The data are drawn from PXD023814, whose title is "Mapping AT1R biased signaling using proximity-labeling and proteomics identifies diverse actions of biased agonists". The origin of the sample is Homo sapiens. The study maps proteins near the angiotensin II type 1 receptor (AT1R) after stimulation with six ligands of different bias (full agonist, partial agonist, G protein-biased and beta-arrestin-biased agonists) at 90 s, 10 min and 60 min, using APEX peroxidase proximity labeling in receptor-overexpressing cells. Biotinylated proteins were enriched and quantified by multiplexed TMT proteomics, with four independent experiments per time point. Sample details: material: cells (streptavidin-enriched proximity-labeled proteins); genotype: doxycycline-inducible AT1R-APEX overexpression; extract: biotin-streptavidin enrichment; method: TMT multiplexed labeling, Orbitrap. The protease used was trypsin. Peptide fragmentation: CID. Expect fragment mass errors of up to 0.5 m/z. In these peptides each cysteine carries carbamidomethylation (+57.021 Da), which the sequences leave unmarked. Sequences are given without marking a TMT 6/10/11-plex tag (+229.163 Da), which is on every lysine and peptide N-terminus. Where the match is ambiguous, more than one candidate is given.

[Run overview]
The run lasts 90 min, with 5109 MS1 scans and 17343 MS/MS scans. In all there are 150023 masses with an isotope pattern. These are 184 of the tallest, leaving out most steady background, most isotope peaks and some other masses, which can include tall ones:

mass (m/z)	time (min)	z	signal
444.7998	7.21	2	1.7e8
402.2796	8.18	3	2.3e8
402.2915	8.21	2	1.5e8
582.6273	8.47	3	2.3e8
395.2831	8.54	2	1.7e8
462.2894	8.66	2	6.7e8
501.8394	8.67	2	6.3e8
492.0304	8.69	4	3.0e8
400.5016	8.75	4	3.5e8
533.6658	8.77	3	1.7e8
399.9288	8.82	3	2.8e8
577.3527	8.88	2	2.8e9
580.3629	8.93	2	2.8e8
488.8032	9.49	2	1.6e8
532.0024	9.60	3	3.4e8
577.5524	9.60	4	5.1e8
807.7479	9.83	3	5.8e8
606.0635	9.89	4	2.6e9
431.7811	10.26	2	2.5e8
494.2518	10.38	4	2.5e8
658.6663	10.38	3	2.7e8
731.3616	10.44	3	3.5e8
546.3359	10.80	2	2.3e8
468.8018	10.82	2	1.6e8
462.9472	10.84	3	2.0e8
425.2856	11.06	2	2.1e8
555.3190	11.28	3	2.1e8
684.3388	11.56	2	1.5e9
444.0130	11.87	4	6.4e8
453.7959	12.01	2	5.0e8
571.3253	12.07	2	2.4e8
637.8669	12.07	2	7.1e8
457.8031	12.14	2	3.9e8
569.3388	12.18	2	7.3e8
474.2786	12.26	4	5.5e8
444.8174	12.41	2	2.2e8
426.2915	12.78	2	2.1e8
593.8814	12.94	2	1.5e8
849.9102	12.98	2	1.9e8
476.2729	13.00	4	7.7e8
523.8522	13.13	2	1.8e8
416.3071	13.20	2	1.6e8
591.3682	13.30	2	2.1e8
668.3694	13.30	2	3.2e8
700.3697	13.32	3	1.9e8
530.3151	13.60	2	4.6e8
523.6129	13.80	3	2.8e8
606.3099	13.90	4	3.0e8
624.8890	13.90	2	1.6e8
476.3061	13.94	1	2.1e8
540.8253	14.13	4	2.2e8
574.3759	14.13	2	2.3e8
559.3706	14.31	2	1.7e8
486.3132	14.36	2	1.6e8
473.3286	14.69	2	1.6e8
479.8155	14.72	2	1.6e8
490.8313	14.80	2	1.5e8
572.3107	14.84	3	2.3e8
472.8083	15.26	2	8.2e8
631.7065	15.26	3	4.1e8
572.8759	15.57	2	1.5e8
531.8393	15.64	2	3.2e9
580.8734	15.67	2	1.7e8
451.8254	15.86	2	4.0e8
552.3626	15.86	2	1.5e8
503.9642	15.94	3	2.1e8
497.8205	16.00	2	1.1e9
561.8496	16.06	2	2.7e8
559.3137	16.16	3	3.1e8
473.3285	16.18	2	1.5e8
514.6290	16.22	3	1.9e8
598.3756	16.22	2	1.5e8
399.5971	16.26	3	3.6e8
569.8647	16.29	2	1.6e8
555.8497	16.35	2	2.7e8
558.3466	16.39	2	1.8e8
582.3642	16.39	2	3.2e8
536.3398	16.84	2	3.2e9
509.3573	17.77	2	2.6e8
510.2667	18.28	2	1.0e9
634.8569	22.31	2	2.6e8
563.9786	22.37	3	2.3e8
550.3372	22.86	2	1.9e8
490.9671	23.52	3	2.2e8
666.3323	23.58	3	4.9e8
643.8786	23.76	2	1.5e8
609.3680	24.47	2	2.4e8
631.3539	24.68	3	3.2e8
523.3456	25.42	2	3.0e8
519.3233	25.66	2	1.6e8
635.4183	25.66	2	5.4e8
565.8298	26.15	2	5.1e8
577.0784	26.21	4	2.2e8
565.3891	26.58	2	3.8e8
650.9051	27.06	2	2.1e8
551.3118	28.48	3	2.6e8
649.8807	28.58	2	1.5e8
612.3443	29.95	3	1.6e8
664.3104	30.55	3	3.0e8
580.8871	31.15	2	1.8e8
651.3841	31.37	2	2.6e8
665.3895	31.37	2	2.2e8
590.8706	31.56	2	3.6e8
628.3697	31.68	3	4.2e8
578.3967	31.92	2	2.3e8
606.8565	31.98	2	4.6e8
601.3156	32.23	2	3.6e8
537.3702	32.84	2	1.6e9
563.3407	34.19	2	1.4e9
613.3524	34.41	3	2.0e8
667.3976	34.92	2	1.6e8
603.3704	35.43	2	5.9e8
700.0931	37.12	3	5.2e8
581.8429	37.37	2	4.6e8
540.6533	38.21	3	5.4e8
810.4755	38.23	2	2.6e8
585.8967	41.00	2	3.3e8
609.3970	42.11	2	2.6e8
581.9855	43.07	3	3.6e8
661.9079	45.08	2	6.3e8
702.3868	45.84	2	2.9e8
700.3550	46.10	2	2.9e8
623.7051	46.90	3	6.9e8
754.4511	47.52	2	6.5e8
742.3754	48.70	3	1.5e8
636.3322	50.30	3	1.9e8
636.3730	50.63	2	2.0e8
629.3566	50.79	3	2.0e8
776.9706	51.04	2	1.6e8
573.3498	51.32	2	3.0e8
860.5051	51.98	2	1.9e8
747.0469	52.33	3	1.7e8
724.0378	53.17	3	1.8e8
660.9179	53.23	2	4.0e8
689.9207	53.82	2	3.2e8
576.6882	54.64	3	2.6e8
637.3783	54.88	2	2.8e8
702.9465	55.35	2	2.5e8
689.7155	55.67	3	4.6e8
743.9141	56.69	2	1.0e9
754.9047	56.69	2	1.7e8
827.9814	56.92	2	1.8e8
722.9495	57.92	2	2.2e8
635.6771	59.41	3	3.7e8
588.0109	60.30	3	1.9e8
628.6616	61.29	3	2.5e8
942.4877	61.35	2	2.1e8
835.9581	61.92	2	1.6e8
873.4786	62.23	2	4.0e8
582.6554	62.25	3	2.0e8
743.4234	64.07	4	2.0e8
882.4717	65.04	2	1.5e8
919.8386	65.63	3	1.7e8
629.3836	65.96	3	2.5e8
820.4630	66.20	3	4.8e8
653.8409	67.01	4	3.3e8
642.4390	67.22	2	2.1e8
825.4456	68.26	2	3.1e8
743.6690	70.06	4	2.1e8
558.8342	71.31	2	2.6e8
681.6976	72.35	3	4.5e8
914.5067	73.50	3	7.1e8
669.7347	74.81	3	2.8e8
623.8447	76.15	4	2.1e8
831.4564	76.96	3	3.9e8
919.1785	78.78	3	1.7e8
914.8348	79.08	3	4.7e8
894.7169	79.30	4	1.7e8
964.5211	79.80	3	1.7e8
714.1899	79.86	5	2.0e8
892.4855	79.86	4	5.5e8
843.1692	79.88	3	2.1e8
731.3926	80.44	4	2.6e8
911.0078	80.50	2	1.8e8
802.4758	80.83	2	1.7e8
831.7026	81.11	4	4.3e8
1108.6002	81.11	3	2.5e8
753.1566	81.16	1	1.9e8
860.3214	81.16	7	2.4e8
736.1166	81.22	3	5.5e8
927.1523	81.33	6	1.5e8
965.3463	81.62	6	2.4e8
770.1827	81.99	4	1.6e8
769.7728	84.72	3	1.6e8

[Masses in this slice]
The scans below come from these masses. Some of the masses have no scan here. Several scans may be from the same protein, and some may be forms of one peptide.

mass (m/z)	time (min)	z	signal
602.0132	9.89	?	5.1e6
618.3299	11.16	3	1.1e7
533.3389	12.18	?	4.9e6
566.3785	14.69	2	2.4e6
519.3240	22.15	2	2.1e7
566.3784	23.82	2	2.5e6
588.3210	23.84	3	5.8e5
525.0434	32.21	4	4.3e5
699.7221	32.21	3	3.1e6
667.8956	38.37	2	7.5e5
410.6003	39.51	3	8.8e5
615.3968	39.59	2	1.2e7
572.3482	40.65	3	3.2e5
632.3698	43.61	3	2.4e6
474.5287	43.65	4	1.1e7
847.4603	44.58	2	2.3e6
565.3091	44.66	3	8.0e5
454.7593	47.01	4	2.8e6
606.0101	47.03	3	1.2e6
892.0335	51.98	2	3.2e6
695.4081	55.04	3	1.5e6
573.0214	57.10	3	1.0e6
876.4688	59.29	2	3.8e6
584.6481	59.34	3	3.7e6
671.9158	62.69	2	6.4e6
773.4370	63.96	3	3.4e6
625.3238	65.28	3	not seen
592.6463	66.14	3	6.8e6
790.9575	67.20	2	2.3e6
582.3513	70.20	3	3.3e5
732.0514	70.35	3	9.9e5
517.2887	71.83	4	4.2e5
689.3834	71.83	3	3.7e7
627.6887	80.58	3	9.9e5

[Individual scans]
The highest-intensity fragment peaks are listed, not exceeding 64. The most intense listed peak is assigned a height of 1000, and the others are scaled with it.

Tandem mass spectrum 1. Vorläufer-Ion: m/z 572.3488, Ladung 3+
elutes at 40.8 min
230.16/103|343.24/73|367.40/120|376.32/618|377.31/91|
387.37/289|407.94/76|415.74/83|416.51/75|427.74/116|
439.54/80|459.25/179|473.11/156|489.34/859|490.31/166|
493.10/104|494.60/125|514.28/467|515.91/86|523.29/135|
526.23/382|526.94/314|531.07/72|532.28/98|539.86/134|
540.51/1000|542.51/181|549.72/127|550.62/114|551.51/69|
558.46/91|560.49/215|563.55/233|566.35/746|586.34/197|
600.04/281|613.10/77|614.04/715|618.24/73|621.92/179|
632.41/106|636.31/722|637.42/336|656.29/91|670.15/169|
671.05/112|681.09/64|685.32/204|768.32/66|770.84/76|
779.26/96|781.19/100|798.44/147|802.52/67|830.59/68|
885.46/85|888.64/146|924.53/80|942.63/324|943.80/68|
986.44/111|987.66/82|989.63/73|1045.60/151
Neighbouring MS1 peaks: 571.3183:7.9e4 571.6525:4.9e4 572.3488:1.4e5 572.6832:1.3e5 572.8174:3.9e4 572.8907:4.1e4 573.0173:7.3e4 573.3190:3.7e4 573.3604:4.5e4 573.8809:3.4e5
Putative peptide: QDIVLSGHFIK, probability 0.99
From: Kinesin-like protein KIF1A (KIF1A, Q12756)
Fragment ions: 540.51 b8++; 489.34 y2; 566.35 prec-H2O+++; 636.31 y3; 614.04 b9++; 376.32 y1; 637.42 y3 M+1; 942.63 b7; 387.37 y4++; 685.32 b4; 586.34 b3; 459.25 y6++; 621.92 y9++; 490.31 y2 M+1; 473.11 b2; 798.44 b5; 377.31 y1 M+1; 558.46 a3; 515.91 y7++; 885.46 b6; 415.74 y5++; 924.53 b7-H2O; 343.24 b4++; 618.24 y3-H2O; 943.80 b7 M+1; 830.59 y5

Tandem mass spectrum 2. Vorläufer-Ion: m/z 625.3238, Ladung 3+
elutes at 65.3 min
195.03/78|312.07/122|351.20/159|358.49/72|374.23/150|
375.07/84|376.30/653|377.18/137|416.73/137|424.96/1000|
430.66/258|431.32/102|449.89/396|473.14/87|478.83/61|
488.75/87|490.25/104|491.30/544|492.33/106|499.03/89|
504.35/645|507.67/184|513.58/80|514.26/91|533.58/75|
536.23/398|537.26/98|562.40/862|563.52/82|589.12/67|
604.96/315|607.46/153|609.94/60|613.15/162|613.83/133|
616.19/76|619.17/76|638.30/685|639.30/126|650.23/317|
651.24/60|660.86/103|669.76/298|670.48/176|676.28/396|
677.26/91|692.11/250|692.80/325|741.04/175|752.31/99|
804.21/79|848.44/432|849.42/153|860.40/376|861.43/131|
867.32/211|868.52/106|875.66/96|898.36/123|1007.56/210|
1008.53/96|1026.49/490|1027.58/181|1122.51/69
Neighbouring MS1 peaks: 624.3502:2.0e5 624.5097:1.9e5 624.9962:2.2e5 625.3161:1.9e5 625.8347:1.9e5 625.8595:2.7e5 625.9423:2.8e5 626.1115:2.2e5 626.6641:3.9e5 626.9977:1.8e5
Putative peptide: FLCPLFDESCK, probability 0.99
From: Insulin-degrading enzyme (IDE, P14735)
Fragment ions: 376.30 y1; 504.35 b6++; 536.23 y2; 860.40 b5; 692.80 y9++; 650.23 b3; 669.76 b9++; 430.66 b5++; 867.32 y5; 1007.56 b6; 507.67 y6++; 613.15 y8++; 861.43 b5 M+1; 312.07 y3++; 868.52 y5 M+1; 490.25 b2; 660.86 b9-H2O++; 752.31 y4; 537.26 y2 M+1; 1008.53 b6 M+1; 619.17 prec-H2O+++; 1122.51 b7; 651.24 b3 M+1

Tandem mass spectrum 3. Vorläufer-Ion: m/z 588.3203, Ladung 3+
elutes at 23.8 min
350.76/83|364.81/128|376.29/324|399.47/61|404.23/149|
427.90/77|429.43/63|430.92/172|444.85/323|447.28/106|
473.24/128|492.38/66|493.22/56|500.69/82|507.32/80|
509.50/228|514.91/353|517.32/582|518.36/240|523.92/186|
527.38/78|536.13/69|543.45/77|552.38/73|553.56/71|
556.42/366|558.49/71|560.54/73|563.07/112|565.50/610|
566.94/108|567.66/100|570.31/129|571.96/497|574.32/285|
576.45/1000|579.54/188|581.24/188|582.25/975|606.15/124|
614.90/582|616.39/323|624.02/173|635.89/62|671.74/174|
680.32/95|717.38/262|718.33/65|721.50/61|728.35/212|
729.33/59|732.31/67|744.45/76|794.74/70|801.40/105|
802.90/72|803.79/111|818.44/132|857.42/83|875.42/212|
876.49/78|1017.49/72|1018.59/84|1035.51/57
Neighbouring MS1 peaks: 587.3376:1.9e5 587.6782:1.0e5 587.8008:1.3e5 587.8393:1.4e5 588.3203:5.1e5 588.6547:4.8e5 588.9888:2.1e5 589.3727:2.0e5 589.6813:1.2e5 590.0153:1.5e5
Putative peptide: HTLFCGTTVIQTR, probability 0.99
From: Polyamine-transporting ATPase 13A3 (ATP13A3, Q9H7F0)
Fragment ions: 582.25 prec-H2O+++; 565.50 b8-H2O++; 517.32 y4; 614.90 b9-H2O++; 514.91 b7-H2O++; 444.85 b5++; 616.39 y5; 574.32 b8++; 717.38 y6; 875.42 y8; 728.35 b4; 581.24 b3; 523.92 b7++; 624.02 b9++; 404.23 y3; 818.44 y7; 473.24 b6++; 364.81 b4++; 801.40 y7-NH3; 680.32 b10++; 857.42 y8-H2O; 876.49 y8 M+1; 744.45 b11++; 1017.49 y9-H2O; 718.33 y6 M+1; 729.33 b4 M+1; 1035.51 y9

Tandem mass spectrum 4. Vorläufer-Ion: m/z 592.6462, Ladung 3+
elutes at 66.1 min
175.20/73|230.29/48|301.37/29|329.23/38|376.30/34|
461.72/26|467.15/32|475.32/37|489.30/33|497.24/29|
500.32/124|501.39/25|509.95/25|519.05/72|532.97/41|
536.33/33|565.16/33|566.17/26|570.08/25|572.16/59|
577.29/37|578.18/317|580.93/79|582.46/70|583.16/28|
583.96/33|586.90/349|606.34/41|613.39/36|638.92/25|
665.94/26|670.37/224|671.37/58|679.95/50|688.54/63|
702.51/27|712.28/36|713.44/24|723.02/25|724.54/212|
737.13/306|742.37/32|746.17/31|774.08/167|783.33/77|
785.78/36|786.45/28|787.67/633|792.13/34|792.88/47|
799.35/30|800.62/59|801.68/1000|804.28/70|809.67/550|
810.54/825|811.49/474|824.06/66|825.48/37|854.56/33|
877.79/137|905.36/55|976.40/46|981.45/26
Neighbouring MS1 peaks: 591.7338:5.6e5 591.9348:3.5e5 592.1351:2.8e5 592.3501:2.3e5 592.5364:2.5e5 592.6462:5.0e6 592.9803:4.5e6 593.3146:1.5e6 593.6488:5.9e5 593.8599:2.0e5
Putative peptide: none found

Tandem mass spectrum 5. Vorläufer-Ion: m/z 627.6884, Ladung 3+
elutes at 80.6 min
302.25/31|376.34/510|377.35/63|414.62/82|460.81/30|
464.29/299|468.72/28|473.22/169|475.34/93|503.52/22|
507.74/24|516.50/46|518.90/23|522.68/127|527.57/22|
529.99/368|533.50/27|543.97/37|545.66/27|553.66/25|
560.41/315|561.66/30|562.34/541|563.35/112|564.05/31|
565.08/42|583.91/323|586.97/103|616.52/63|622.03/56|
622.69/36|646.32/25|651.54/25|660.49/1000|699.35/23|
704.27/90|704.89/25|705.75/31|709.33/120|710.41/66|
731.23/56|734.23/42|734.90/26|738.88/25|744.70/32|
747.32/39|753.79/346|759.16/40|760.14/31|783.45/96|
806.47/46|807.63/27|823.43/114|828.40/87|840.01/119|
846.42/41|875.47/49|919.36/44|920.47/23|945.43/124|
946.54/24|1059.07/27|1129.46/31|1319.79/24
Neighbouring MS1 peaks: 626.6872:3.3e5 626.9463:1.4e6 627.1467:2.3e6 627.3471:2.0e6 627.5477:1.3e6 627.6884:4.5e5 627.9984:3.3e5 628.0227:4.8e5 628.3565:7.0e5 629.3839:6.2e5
Putative peptide: DATEISVLNFWK, probability 0.99
From: Rho GTPase-activating protein 21 (ARHGAP21, Q5T5U3)
Fragment ions: 660.49 b10++; 562.34 y2; 376.34 y1; 529.99 b8++; 753.79 b11++; 464.29 b7-H2O++; 473.22 b7++; 945.43 b7; 709.33 y3; 823.43 y4; 563.35 y2 M+1; 586.97 b9++; 828.40 b6-H2O; 414.62 b6-H2O++; 710.41 y3 M+1; 377.35 y1 M+1; 806.47 y4-NH3; 846.42 b6; 468.72 y5++; 807.63 y4-NH3 M+1; 646.32 b4; 1319.79 b10; 946.54 b7 M+1

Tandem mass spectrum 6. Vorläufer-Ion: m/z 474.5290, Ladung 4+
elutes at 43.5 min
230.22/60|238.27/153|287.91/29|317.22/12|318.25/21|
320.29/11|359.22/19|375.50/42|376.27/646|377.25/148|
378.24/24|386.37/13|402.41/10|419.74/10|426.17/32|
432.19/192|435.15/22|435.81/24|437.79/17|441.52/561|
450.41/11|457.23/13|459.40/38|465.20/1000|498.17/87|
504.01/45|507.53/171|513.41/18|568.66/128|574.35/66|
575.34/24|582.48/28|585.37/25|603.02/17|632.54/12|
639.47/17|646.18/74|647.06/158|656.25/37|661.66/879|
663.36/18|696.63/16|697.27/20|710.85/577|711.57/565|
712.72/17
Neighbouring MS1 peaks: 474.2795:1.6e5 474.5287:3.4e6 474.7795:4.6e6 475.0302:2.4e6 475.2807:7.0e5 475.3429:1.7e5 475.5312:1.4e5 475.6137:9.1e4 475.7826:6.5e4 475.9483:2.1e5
Putative peptide: ELLFHHEWVVK, probability 0.99
From: Transportin-1 (TNPO1, Q92973)
Fragment ions: 661.66 b8++; 376.27 y1; 710.85 b9++; 441.52 b8+++; 507.53 b10+++ or y10-NH3+++; 647.06 y8-H2O++; 238.27 y2++; 377.25 y1 M+1; 568.66 b7++; 574.35 y3; 504.01 b6++; 287.91 y3++; 582.48 y7++; 585.37 b3; 575.34 y3 M+1; 435.15 b5++

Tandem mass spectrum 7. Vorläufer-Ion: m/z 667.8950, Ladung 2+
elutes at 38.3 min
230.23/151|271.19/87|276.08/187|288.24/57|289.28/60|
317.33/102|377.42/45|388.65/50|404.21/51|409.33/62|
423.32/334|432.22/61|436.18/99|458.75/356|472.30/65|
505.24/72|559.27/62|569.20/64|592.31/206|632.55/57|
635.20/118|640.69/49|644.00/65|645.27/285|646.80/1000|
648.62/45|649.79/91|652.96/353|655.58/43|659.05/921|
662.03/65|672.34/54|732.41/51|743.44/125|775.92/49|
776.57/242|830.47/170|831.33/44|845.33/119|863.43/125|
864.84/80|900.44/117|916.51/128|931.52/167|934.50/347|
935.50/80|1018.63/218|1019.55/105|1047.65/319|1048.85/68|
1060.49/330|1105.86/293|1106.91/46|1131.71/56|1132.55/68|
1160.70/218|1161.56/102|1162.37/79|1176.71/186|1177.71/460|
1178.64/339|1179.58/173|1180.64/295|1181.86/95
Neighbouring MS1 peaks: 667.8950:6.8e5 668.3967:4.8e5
Putative peptide: SSTSALSAILR, probability 0.99
From: E3 ubiquitin-protein ligase HUWE1 (HUWE1, Q7Z6Z7)
Fragment ions: 659.05 prec-H2O++; 934.50 b8; 1047.65 b9; 645.27 b5-H2O; 776.57 b6; 1160.70 b10; 1018.63 y10; 592.31 b4; 830.47 y8; 931.52 y9; 916.51 b8-H2O; 743.44 y7; 863.43 b7; 1019.55 y10 M+1; 317.33 b1; 1161.56 b10 M+1; 271.19 y2-NH3 or y5-H2O++; 935.50 b8 M+1; 505.24 b3; 472.30 y4; 559.27 y5; 289.28 a1; 288.24 y2; 672.34 y6; 404.21 b2; 831.33 y8 M+1

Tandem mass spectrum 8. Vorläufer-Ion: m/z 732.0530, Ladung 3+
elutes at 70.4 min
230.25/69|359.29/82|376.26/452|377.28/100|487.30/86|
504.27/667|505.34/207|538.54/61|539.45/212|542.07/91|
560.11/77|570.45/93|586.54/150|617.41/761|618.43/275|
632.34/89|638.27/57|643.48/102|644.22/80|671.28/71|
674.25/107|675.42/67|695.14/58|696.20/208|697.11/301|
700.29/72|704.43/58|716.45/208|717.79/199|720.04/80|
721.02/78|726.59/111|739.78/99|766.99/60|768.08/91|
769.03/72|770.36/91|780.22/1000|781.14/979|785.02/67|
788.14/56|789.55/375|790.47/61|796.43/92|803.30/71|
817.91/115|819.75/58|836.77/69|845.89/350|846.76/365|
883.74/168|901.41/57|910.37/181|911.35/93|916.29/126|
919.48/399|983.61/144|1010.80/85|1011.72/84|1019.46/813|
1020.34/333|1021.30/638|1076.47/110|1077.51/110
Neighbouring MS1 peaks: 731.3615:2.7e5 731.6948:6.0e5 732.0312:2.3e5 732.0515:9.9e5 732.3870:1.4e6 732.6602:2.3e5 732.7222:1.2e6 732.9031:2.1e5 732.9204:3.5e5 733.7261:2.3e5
Putative peptide: LEAMNQCWESVLQK, probability 0.99
From: Microtubule-actin cross-linking factor 1, isoforms 1/2/3/4/5 (MACF1, Q9UPN3)
Fragment ions: 617.41 y3; 504.27 y2; 376.26 y1; 789.55 b11++; 845.89 b12++; 618.43 y3 M+1; 696.20 b9++; 716.45 y4; 505.34 y2 M+1; 910.37 b13++; 1076.47 b7; 674.25 b4; 377.28 y1 M+1; 739.78 b10++; 770.36 b5-H2O; 487.30 y2-NH3

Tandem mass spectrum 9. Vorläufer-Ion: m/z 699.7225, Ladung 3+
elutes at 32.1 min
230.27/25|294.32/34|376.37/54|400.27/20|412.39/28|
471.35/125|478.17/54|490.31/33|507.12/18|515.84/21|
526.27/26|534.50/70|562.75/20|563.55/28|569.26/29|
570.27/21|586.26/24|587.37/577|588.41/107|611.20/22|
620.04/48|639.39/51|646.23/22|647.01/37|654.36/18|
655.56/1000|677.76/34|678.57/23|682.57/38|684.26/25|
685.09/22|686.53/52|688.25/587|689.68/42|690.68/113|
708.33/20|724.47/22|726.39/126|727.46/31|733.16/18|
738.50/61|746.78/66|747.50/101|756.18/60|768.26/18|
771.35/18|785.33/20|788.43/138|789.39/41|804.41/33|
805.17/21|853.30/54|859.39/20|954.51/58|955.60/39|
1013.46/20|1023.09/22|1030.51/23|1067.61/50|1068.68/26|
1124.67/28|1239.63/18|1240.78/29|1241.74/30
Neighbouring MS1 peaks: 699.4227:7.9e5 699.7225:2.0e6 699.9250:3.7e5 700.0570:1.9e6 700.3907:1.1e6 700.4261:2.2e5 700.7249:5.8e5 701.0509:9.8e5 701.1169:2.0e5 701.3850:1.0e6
Putative peptide: GIAPASPMLGNASNPNK, probability 0.99
From: MAP/microtubule affinity-regulating kinase 3 (MARK3, P27448)
Fragment ions: 655.56 b12++; 587.37 y3; 788.43 y5; 726.39 b6; 471.35 b3; 588.41 y3 M+1; 954.51 b8; 376.37 y1; 686.53 y11++; 639.39 b5; 1067.61 b9; 789.39 y5 M+1; 490.31 y2; 804.41 b15++; 727.46 b6 M+1; 1124.67 b10; 1068.68 b9 M+1; 1030.51 y8; 515.84 y8++; 400.27 b2; 859.39 y6

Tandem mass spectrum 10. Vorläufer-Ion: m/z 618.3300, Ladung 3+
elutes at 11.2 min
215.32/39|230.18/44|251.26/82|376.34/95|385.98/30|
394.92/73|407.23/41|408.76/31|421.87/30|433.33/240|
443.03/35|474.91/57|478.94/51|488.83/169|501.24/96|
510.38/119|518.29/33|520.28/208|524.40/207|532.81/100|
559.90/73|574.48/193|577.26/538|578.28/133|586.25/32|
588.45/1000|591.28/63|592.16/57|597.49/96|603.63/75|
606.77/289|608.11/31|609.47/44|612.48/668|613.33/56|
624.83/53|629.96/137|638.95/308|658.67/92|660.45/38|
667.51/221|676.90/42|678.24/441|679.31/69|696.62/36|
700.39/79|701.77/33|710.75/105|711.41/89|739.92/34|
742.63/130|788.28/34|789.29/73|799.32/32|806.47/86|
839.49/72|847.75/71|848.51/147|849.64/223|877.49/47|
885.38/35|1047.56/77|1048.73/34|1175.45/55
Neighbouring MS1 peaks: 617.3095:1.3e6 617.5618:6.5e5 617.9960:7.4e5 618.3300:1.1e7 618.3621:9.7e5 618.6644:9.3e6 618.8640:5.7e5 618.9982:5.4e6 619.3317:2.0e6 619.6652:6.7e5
Putative peptide: RDLMACAQTGSGK, probability 0.99
From: ATP-dependent RNA helicase DDX3X (DDX3X, O00571) (or a close relative)
Fragment ions: 588.45 b8++; 612.48 prec-H2O+++; 577.26 y4; 678.24 y5; 638.95 b9++; 433.33 y2; 667.51 b10++; 520.28 y3; 524.40 b7++; 488.83 b6++; 629.96 b9-H2O++; 578.28 y4 M+1; 510.38 y8-H2O++; 710.75 b11++; 501.24 b2; 376.34 y1; 658.67 b10-H2O++ or b10-NH3++; 806.47 y6; 251.26 b2++; 1047.56 b7; 679.31 y5 M+1; 1175.45 b8; 877.49 y7; 676.90 y11++; 1048.73 b7 M+1; 586.25 a3; 799.32 b5-NH3; 408.76 b5++

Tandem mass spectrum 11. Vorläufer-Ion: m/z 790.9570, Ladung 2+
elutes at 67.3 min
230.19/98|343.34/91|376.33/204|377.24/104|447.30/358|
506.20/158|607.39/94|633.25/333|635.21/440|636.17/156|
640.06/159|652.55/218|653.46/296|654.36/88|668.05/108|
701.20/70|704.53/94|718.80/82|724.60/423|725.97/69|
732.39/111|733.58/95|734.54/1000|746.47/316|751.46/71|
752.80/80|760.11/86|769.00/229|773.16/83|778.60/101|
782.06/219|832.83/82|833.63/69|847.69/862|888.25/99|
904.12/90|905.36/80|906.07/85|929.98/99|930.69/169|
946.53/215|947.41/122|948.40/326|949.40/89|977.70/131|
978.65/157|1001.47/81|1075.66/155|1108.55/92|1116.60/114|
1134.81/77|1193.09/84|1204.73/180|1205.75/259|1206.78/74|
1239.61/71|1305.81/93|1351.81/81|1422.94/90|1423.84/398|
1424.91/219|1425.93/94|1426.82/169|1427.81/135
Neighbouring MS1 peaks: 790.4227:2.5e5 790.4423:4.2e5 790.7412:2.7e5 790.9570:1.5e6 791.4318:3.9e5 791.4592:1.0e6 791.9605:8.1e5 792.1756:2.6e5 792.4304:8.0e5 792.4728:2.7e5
Putative peptide: FEEVLTWAK, probability 0.99
From: Microtubule-actin cross-linking factor 1, isoforms 1/2/3/4/5 (MACF1, Q9UPN3)
Fragment ions: 734.54 y4; 847.69 y5; 635.21 b3; 447.30 y2; 633.25 y3; 948.40 b6; 1205.75 b8; 782.06 prec-H2O++; 946.53 y6; 376.33 y1; 1204.73 y8; 930.69 b6-H2O; 506.20 b2; 636.17 b3 M+1; 1075.66 y7; 947.41 y6 M+1; 1116.60 b7-H2O; 607.39 a3; 949.40 b6 M+1; 1134.81 b7; 1206.78 b8 M+1

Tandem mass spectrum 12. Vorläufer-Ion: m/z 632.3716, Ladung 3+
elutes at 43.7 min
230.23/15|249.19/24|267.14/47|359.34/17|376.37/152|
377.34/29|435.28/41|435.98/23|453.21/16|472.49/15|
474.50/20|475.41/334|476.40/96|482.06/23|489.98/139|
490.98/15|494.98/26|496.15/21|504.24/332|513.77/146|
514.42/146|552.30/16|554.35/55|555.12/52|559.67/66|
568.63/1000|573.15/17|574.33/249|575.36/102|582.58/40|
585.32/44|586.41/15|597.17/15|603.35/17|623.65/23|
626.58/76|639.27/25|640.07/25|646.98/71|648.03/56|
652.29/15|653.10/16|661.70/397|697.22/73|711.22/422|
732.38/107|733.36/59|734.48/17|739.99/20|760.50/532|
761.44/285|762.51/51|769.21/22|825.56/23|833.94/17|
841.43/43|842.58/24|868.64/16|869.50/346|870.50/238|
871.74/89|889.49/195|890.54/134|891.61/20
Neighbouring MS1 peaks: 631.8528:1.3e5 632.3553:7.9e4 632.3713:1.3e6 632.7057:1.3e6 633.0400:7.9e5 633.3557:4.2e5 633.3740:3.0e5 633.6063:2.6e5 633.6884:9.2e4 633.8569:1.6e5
Same neutral mass as scan 6, at another charge and at about the same time. The peaks in common include scan 6's b5++, b6++, b7++, b8++, b9++, y1, y3 and y7++.
Putative peptide: ELLFHHEWVVK, probability 0.99
From: Transportin-1 (TNPO1, Q92973)
Fragment ions: 568.63 b7++; 760.50 y4; 711.22 b9++; 661.70 b8++; 869.50 b5; 475.41 y2; 504.24 b6++; 761.44 y4 M+1; 574.33 y3; 870.50 b5 M+1; 889.49 y5; 376.37 y1; 513.77 y6++; 890.54 y5 M+1; 732.38 b4; 575.36 y3 M+1; 476.40 y2 M+1; 733.36 b4 M+1; 585.32 b3; 435.28 b5++; 582.58 y7++; 377.34 y1 M+1; 769.21 y10++; 586.41 b3 M+1

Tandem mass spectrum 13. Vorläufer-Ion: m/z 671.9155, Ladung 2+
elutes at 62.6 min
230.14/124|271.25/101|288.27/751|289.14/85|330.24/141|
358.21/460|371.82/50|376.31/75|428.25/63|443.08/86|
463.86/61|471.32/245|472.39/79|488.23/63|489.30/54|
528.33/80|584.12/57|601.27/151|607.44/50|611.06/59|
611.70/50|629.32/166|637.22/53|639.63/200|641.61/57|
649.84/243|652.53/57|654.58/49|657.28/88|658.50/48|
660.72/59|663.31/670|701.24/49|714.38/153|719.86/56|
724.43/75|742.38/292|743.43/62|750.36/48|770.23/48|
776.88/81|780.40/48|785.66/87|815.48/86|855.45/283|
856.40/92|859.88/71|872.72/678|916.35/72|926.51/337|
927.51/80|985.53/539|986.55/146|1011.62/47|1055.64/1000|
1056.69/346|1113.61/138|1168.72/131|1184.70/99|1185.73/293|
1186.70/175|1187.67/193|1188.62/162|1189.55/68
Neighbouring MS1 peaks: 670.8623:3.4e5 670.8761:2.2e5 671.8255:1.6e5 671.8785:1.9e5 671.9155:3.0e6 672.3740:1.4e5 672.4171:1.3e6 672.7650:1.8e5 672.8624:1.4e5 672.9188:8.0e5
Putative peptide: QIGTLLAELR, probability 0.99
From: E3 ubiquitin-protein ligase HUWE1 (HUWE1, Q7Z6Z7)
Fragment ions: 1055.64 b8; 288.27 y2; 663.31 prec-H2O++; 985.53 y9; 358.21 b1; 1056.69 b8 M+1; 926.51 b7; 742.38 b5; 855.45 b6; 471.32 b2; 629.32 b4; 714.38 y6; 601.27 y5; 986.55 y9 M+1; 330.24 a1; 1168.72 b9; 856.40 b6 M+1; 815.48 y7; 927.51 b7 M+1; 528.33 b3; 472.39 b2 M+1; 724.43 b5-H2O; 488.23 y4; 743.43 b5 M+1

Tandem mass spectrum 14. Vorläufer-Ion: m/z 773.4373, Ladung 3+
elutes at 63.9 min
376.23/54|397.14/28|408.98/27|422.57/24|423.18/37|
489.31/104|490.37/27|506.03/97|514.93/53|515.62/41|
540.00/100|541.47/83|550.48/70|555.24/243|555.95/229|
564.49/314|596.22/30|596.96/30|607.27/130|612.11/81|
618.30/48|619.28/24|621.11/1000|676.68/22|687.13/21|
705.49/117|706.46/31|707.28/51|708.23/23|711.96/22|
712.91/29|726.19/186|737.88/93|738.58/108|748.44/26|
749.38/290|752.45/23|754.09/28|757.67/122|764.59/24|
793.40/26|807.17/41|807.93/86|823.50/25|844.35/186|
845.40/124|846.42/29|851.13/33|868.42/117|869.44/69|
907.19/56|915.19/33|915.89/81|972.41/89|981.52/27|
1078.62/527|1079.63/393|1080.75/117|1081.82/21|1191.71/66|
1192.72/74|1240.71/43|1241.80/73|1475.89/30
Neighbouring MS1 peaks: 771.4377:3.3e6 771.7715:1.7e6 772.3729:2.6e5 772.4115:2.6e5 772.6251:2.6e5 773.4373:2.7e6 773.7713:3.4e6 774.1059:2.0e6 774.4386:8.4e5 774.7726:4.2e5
Putative peptide: AFVCHPSVLPIYSELK, probability 0.99
From: Sodium-coupled neutral amino acid symporter 1 (SLC38A1, Q9H2H9)
Fragment ions: 621.11 b9++; 1078.62 y7; 1079.63 y7 M+1; 564.49 b8++; 555.24 b8-H2O++; 844.35 b5; 726.19 b11++; 845.40 b5 M+1; 705.49 y4; 868.42 y5; 489.31 y2; 540.00 y7++; 737.88 y11++; 972.41 b15++; 807.93 b12++; 915.89 b14++; 869.44 y5 M+1; 1191.71 y8; 376.23 y1; 707.28 b4; 618.30 y3; 1240.71 b9; 851.13 b13++; 706.46 y4 M+1; 490.37 y2 M+1; 981.52 y6; 619.28 y3 M+1; 708.23 b4 M+1

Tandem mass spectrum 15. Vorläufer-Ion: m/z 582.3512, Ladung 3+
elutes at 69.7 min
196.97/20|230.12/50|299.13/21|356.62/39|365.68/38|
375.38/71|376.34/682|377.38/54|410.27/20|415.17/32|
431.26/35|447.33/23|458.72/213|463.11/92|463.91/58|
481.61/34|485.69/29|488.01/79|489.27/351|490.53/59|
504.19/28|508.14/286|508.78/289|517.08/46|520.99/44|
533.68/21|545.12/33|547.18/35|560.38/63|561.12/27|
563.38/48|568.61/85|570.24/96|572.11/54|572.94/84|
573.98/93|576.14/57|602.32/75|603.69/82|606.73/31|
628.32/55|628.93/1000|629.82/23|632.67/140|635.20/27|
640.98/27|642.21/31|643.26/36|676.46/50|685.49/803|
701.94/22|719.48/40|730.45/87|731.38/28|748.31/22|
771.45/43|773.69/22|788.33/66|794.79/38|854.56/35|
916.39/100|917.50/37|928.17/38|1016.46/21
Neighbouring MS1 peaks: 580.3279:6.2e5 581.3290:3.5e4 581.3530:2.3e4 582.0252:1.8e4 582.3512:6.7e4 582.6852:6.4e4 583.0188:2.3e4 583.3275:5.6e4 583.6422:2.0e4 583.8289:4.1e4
Putative peptide: LDCNLAVQLLK, probability 0.99
From: Tight junction-associated protein 1 (TJAP1, Q5JTD0)
Fragment ions: 628.93 b9++; 685.49 b10++; 376.34 y1; 489.27 y2; 508.14 b7++; 458.72 b6++; 916.39 b6; 730.45 y4; 602.32 y3; 377.38 y1 M+1; 917.50 b6 M+1; 731.38 y4 M+1; 701.94 y10++

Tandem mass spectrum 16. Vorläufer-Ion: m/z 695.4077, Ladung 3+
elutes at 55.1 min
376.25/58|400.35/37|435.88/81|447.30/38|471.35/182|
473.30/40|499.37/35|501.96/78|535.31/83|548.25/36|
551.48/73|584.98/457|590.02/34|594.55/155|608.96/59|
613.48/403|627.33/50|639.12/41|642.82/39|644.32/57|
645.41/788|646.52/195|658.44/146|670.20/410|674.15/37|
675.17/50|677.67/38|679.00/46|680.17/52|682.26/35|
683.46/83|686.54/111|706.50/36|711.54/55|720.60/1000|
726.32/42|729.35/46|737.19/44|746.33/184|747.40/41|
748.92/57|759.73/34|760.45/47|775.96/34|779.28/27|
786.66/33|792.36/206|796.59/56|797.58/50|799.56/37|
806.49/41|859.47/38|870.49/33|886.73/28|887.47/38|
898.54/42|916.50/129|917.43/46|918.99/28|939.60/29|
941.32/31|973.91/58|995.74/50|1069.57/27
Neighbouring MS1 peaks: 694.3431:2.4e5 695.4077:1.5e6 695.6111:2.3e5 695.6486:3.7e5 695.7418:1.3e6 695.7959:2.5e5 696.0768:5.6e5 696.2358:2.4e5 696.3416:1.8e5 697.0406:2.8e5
Putative peptide: LNVTAAAAQVGLTPGDK, probability 0.99
From: G protein-regulated inducer of neurite outgrowth 3 (GPRIN3, Q6ZVF9)
Fragment ions: 720.60 b13++; 645.41 y4; 584.98 b10++; 670.20 b12++; 613.48 b11++; 646.52 y4 M+1; 746.33 y5; 471.35 b8++; 916.50 y7; 535.31 b9++; 435.88 b7++; 376.25 y1; 917.43 y7 M+1; 679.00 y12++; 898.54 y7-H2O; 747.40 y5 M+1; 473.30 y2-H2O; 859.47 y6; 799.56 b6; 548.25 y3; 870.49 b7; 1069.57 b9

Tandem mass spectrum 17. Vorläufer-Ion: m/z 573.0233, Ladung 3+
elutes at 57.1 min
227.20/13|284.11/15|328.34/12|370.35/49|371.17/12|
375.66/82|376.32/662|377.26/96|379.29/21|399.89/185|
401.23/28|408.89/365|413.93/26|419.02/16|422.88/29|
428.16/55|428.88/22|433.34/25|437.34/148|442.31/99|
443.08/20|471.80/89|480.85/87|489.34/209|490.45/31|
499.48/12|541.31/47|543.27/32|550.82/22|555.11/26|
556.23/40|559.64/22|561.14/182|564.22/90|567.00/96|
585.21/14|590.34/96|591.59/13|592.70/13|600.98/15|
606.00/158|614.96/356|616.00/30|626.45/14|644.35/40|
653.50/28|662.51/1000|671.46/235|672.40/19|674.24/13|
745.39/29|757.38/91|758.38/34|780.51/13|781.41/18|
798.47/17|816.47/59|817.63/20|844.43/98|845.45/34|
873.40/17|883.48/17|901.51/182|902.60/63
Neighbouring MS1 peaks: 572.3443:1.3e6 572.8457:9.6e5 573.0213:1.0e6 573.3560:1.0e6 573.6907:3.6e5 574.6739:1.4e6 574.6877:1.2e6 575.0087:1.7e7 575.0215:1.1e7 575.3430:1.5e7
Putative peptide: SLLTLSGPETLK, probability 0.99
From: FERM and PDZ domain-containing protein 4 (FRMPD4, Q14CM0)
Fragment ions: 662.51 b11-H2O++; 376.32 y1; 408.89 y5++; 614.96 b10++; 671.46 b11++; 489.34 y2; 901.51 b7; 606.00 b10-H2O++; 437.34 y6++; 442.31 b7-H2O++; 844.43 b6; 567.00 prec-H2O+++; 590.34 y3; 377.26 y1 M+1; 757.38 b5; 564.22 b9++; 471.80 y7-H2O++; 480.85 y7++; 902.60 b7 M+1; 816.47 y5; 845.45 b6 M+1; 758.38 b5 M+1; 543.27 b3; 490.45 y2 M+1; 422.88 b6++; 817.63 y5 M+1

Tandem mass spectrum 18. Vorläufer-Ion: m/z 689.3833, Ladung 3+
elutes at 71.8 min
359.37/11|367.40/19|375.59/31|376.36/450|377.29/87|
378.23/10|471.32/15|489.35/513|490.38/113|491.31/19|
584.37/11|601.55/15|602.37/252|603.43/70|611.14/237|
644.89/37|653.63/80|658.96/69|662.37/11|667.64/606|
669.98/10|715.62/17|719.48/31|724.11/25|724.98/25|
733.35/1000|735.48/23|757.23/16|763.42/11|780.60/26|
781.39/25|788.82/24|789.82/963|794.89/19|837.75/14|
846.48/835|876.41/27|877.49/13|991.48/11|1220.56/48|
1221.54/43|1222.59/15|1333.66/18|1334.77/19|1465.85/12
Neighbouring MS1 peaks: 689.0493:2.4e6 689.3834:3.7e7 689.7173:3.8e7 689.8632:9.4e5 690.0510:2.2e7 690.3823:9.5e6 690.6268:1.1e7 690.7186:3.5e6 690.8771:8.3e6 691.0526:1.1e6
Putative peptide: M(+15.99)LEIGGDKFPLESR, probability 0.98
From: Electroneutral sodium bicarbonate exchanger 1 (SLC4A8, Q2Y0W8)
Fragment ions: 733.35 b9++; 846.48 b6; 667.64 y10++; 611.14 y8++; 658.96 y10-H2O++; 1220.56 y8; 1221.54 y8 M+1; 788.82 y12++; 1334.77 y10; 1465.85 b9

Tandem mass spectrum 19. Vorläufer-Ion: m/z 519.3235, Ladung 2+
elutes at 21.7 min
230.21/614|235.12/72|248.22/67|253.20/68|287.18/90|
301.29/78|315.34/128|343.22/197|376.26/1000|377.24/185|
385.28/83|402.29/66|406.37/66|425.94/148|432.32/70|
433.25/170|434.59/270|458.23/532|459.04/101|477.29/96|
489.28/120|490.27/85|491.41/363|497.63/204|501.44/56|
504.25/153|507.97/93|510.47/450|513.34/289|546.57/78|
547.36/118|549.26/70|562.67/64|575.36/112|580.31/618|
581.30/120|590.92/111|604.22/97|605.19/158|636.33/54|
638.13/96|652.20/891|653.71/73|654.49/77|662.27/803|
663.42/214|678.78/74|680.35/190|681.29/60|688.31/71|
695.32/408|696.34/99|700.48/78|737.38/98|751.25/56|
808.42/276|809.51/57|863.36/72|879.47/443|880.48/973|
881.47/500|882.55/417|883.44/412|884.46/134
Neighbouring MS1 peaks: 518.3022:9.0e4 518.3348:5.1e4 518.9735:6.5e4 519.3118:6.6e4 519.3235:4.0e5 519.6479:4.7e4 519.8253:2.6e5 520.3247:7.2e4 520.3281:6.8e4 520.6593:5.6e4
Putative peptide: none found

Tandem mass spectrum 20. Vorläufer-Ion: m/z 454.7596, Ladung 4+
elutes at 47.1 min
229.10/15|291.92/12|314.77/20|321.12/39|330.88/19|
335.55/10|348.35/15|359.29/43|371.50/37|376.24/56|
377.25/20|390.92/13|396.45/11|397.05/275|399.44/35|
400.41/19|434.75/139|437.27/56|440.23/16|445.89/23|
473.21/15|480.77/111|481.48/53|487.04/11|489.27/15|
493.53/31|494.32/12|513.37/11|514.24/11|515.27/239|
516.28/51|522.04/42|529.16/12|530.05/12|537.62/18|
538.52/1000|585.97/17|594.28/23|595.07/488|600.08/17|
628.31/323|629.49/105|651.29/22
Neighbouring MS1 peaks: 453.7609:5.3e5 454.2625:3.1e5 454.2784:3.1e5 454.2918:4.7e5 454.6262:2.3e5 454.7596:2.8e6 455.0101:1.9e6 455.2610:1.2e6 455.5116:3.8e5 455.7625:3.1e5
Putative peptide: GIDILDYHFHK, probability 0.99
From: Stonin-1 (STON1, Q9Y6Q2)
Fragment ions: 538.52 y6++; 595.07 y7++; 628.31 b4; 397.05 y7+++; 515.27 b3; 434.75 y8+++; 480.77 y5++; 629.49 b4 M+1; 376.24 y1; 516.28 b3 M+1; 371.50 b5++; 399.44 y4++; 651.29 y8++; 377.25 y1 M+1

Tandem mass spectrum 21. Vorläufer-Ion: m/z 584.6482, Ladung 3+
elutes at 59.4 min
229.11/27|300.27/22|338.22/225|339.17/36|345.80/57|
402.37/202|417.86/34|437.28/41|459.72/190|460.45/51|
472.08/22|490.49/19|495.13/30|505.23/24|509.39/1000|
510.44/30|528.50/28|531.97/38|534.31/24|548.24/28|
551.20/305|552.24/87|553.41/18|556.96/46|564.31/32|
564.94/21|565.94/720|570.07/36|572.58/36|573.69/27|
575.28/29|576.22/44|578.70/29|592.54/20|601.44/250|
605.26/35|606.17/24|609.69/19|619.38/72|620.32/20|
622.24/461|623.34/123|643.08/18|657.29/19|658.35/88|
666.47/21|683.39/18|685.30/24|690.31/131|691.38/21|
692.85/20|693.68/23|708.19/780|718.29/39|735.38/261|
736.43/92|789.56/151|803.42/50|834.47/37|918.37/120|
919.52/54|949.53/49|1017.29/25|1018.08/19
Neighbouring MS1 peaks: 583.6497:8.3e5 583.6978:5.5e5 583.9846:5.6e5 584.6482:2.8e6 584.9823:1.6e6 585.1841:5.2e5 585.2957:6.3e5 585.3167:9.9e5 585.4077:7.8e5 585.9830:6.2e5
Putative peptide: CSAAALDVLANVYR, probability 0.99
From: Transportin-1 (TNPO1, Q92973)
Fragment ions: 509.39 b8++; 708.19 b12++; 565.94 b9++; 622.24 y5; 551.20 y4; 735.38 y6; 601.44 b10++; 338.22 y2; 402.37 b6++; 459.72 b7++; 789.56 b13++; 690.31 b5; 623.34 y5 M+1; 918.37 b7; 736.43 y6 M+1; 658.35 b11++; 552.24 y4 M+1; 619.38 b4; 919.52 b7 M+1; 803.42 b6; 949.53 y8; 437.28 y3; 531.97 y9++; 834.47 y7; 605.26 y5-NH3; 417.86 y7++; 548.24 b3; 691.38 b5 M+1; 620.32 b4 M+1

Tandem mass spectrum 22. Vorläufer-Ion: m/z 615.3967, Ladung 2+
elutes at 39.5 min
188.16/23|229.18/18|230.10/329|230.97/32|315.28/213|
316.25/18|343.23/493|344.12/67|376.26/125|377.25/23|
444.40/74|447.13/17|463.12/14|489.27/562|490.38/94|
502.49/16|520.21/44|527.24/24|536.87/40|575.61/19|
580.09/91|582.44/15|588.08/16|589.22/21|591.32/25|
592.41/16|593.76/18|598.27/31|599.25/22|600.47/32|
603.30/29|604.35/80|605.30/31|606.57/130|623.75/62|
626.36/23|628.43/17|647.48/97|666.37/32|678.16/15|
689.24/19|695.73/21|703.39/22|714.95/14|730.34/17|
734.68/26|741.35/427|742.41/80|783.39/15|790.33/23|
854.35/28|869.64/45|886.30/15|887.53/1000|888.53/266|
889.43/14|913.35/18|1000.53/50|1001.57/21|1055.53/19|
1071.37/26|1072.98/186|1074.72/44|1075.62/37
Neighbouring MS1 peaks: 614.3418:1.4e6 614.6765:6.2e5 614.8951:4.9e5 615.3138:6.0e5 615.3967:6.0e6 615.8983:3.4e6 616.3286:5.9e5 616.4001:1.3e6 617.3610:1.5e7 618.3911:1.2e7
Putative peptide: LPSVDLK, probability 0.99
From: Sodium-dependent phosphate transporter 1 (SLC20A1, Q8WUM9)
Fragment ions: 887.53 y6; 489.27 y2; 343.23 b1; 741.35 b5; 888.53 y6 M+1; 315.28 a1; 606.57 prec-H2O++; 376.26 y1; 490.38 y2 M+1; 604.35 y3; 742.41 b5 M+1; 444.40 y6++; 869.64 y6-H2O; 605.30 y3 M+1; 854.35 b6; 527.24 b3; 377.25 y1 M+1; 626.36 b4; 703.39 y4

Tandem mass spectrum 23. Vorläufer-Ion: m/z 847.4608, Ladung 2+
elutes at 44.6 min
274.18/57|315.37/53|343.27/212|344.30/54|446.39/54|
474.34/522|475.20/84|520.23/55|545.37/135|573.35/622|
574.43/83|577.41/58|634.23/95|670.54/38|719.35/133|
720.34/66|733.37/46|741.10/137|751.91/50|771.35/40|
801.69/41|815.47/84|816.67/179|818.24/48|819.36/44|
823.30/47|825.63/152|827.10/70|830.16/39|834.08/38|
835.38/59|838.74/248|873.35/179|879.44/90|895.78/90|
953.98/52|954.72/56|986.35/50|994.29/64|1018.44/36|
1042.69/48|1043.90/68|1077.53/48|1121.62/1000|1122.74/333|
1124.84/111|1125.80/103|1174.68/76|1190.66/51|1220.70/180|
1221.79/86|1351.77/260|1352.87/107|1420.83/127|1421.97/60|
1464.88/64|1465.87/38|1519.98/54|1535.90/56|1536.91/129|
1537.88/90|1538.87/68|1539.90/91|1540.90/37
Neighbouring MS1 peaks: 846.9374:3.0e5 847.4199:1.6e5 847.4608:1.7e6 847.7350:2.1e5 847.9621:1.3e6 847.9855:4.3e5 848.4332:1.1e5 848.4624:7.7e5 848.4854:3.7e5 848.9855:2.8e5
Putative peptide: LMVPTSQGFTEVR, probability 0.99
From: Protein Niban 2 (NIBAN2, Q96TA1)
Fragment ions: 1121.62 y10; 573.35 b3; 474.34 b2; 1122.74 y10 M+1; 1351.77 y12; 838.74 prec-H2O++; 343.27 b1; 1220.70 y11; 545.37 a3; 1420.83 b11; 1352.87 y12 M+1; 1221.79 y11 M+1; 475.20 b2 M+1; 574.43 b3 M+1; 1421.97 b11 M+1; 274.18 y2; 446.39 a2; 1519.98 b12; 315.37 a1; 1190.66 b9; 670.54 b4

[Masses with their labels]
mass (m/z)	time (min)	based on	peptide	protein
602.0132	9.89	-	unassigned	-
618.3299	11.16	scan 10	RDLMACAQTGSGK	DDX3X (or a close relative)
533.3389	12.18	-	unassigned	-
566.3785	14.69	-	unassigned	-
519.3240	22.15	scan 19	unassigned	-
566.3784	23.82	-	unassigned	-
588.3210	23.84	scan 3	HTLFCGTTVIQTR	ATP13A3
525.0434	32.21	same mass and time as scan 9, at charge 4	GIAPASPMLGNASNPNK	MARK3
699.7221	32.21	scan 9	GIAPASPMLGNASNPNK	MARK3
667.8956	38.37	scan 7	SSTSALSAILR	HUWE1
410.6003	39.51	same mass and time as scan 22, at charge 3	LPSVDLK	SLC20A1
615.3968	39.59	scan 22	LPSVDLK	SLC20A1
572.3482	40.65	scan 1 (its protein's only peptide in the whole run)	QDIVLSGHFIK	KIF1A (rests on one peptide)
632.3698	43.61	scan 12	ELLFHHEWVVK	TNPO1
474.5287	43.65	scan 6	ELLFHHEWVVK	TNPO1
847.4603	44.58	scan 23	LMVPTSQGFTEVR	NIBAN2
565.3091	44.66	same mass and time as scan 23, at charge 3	LMVPTSQGFTEVR	NIBAN2
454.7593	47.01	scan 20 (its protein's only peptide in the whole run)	GIDILDYHFHK	STON1 (rests on one peptide)
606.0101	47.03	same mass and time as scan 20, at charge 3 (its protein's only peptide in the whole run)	GIDILDYHFHK	STON1 (rests on one peptide)
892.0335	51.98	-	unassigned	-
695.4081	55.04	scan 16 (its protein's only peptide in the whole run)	LNVTAAAAQVGLTPGDK	GPRIN3 (rests on one peptide)
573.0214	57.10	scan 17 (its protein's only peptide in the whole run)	SLLTLSGPETLK	FRMPD4 (rests on one peptide)
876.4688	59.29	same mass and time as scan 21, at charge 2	CSAAALDVLANVYR	TNPO1
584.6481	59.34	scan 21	CSAAALDVLANVYR	TNPO1
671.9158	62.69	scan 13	QIGTLLAELR	HUWE1
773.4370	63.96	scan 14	AFVCHPSVLPIYSELK	SLC38A1
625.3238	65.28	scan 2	FLCPLFDESCK	IDE
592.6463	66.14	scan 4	unassigned	-
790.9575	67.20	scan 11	FEEVLTWAK	MACF1
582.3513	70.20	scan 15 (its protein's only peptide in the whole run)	LDCNLAVQLLK	TJAP1 (rests on one peptide)
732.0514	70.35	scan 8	LEAMNQCWESVLQK	MACF1
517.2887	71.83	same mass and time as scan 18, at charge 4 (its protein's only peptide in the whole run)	M(+15.99)LEIGGDKFPLESR	SLC4A8 (rests on one peptide)
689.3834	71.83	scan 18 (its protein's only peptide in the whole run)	M(+15.99)LEIGGDKFPLESR	SLC4A8 (rests on one peptide)
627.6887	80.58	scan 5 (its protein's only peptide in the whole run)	DATEISVLNFWK	ARHGAP21 (rests on one peptide)

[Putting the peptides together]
- Scans 6, 12 and 21: 2 peptides of Transportin-1 (TNPO1, Q92973). These scans cover residues 386-399 and 412-422 of its 898 residues.
- Scans 7 and 13: 2 peptides of E3 ubiquitin-protein ligase HUWE1 (HUWE1, Q7Z6Z7). These scans cover residues 3116-3126 and 3637-3646 of its 4374 residues.
- Scans 8 and 11: 2 peptides of Microtubule-actin cross-linking factor 1, isoforms 1/2/3/4/5 (MACF1, Q9UPN3). These scans cover residues 6306-6319 and 6859-6867 of its 7388 residues.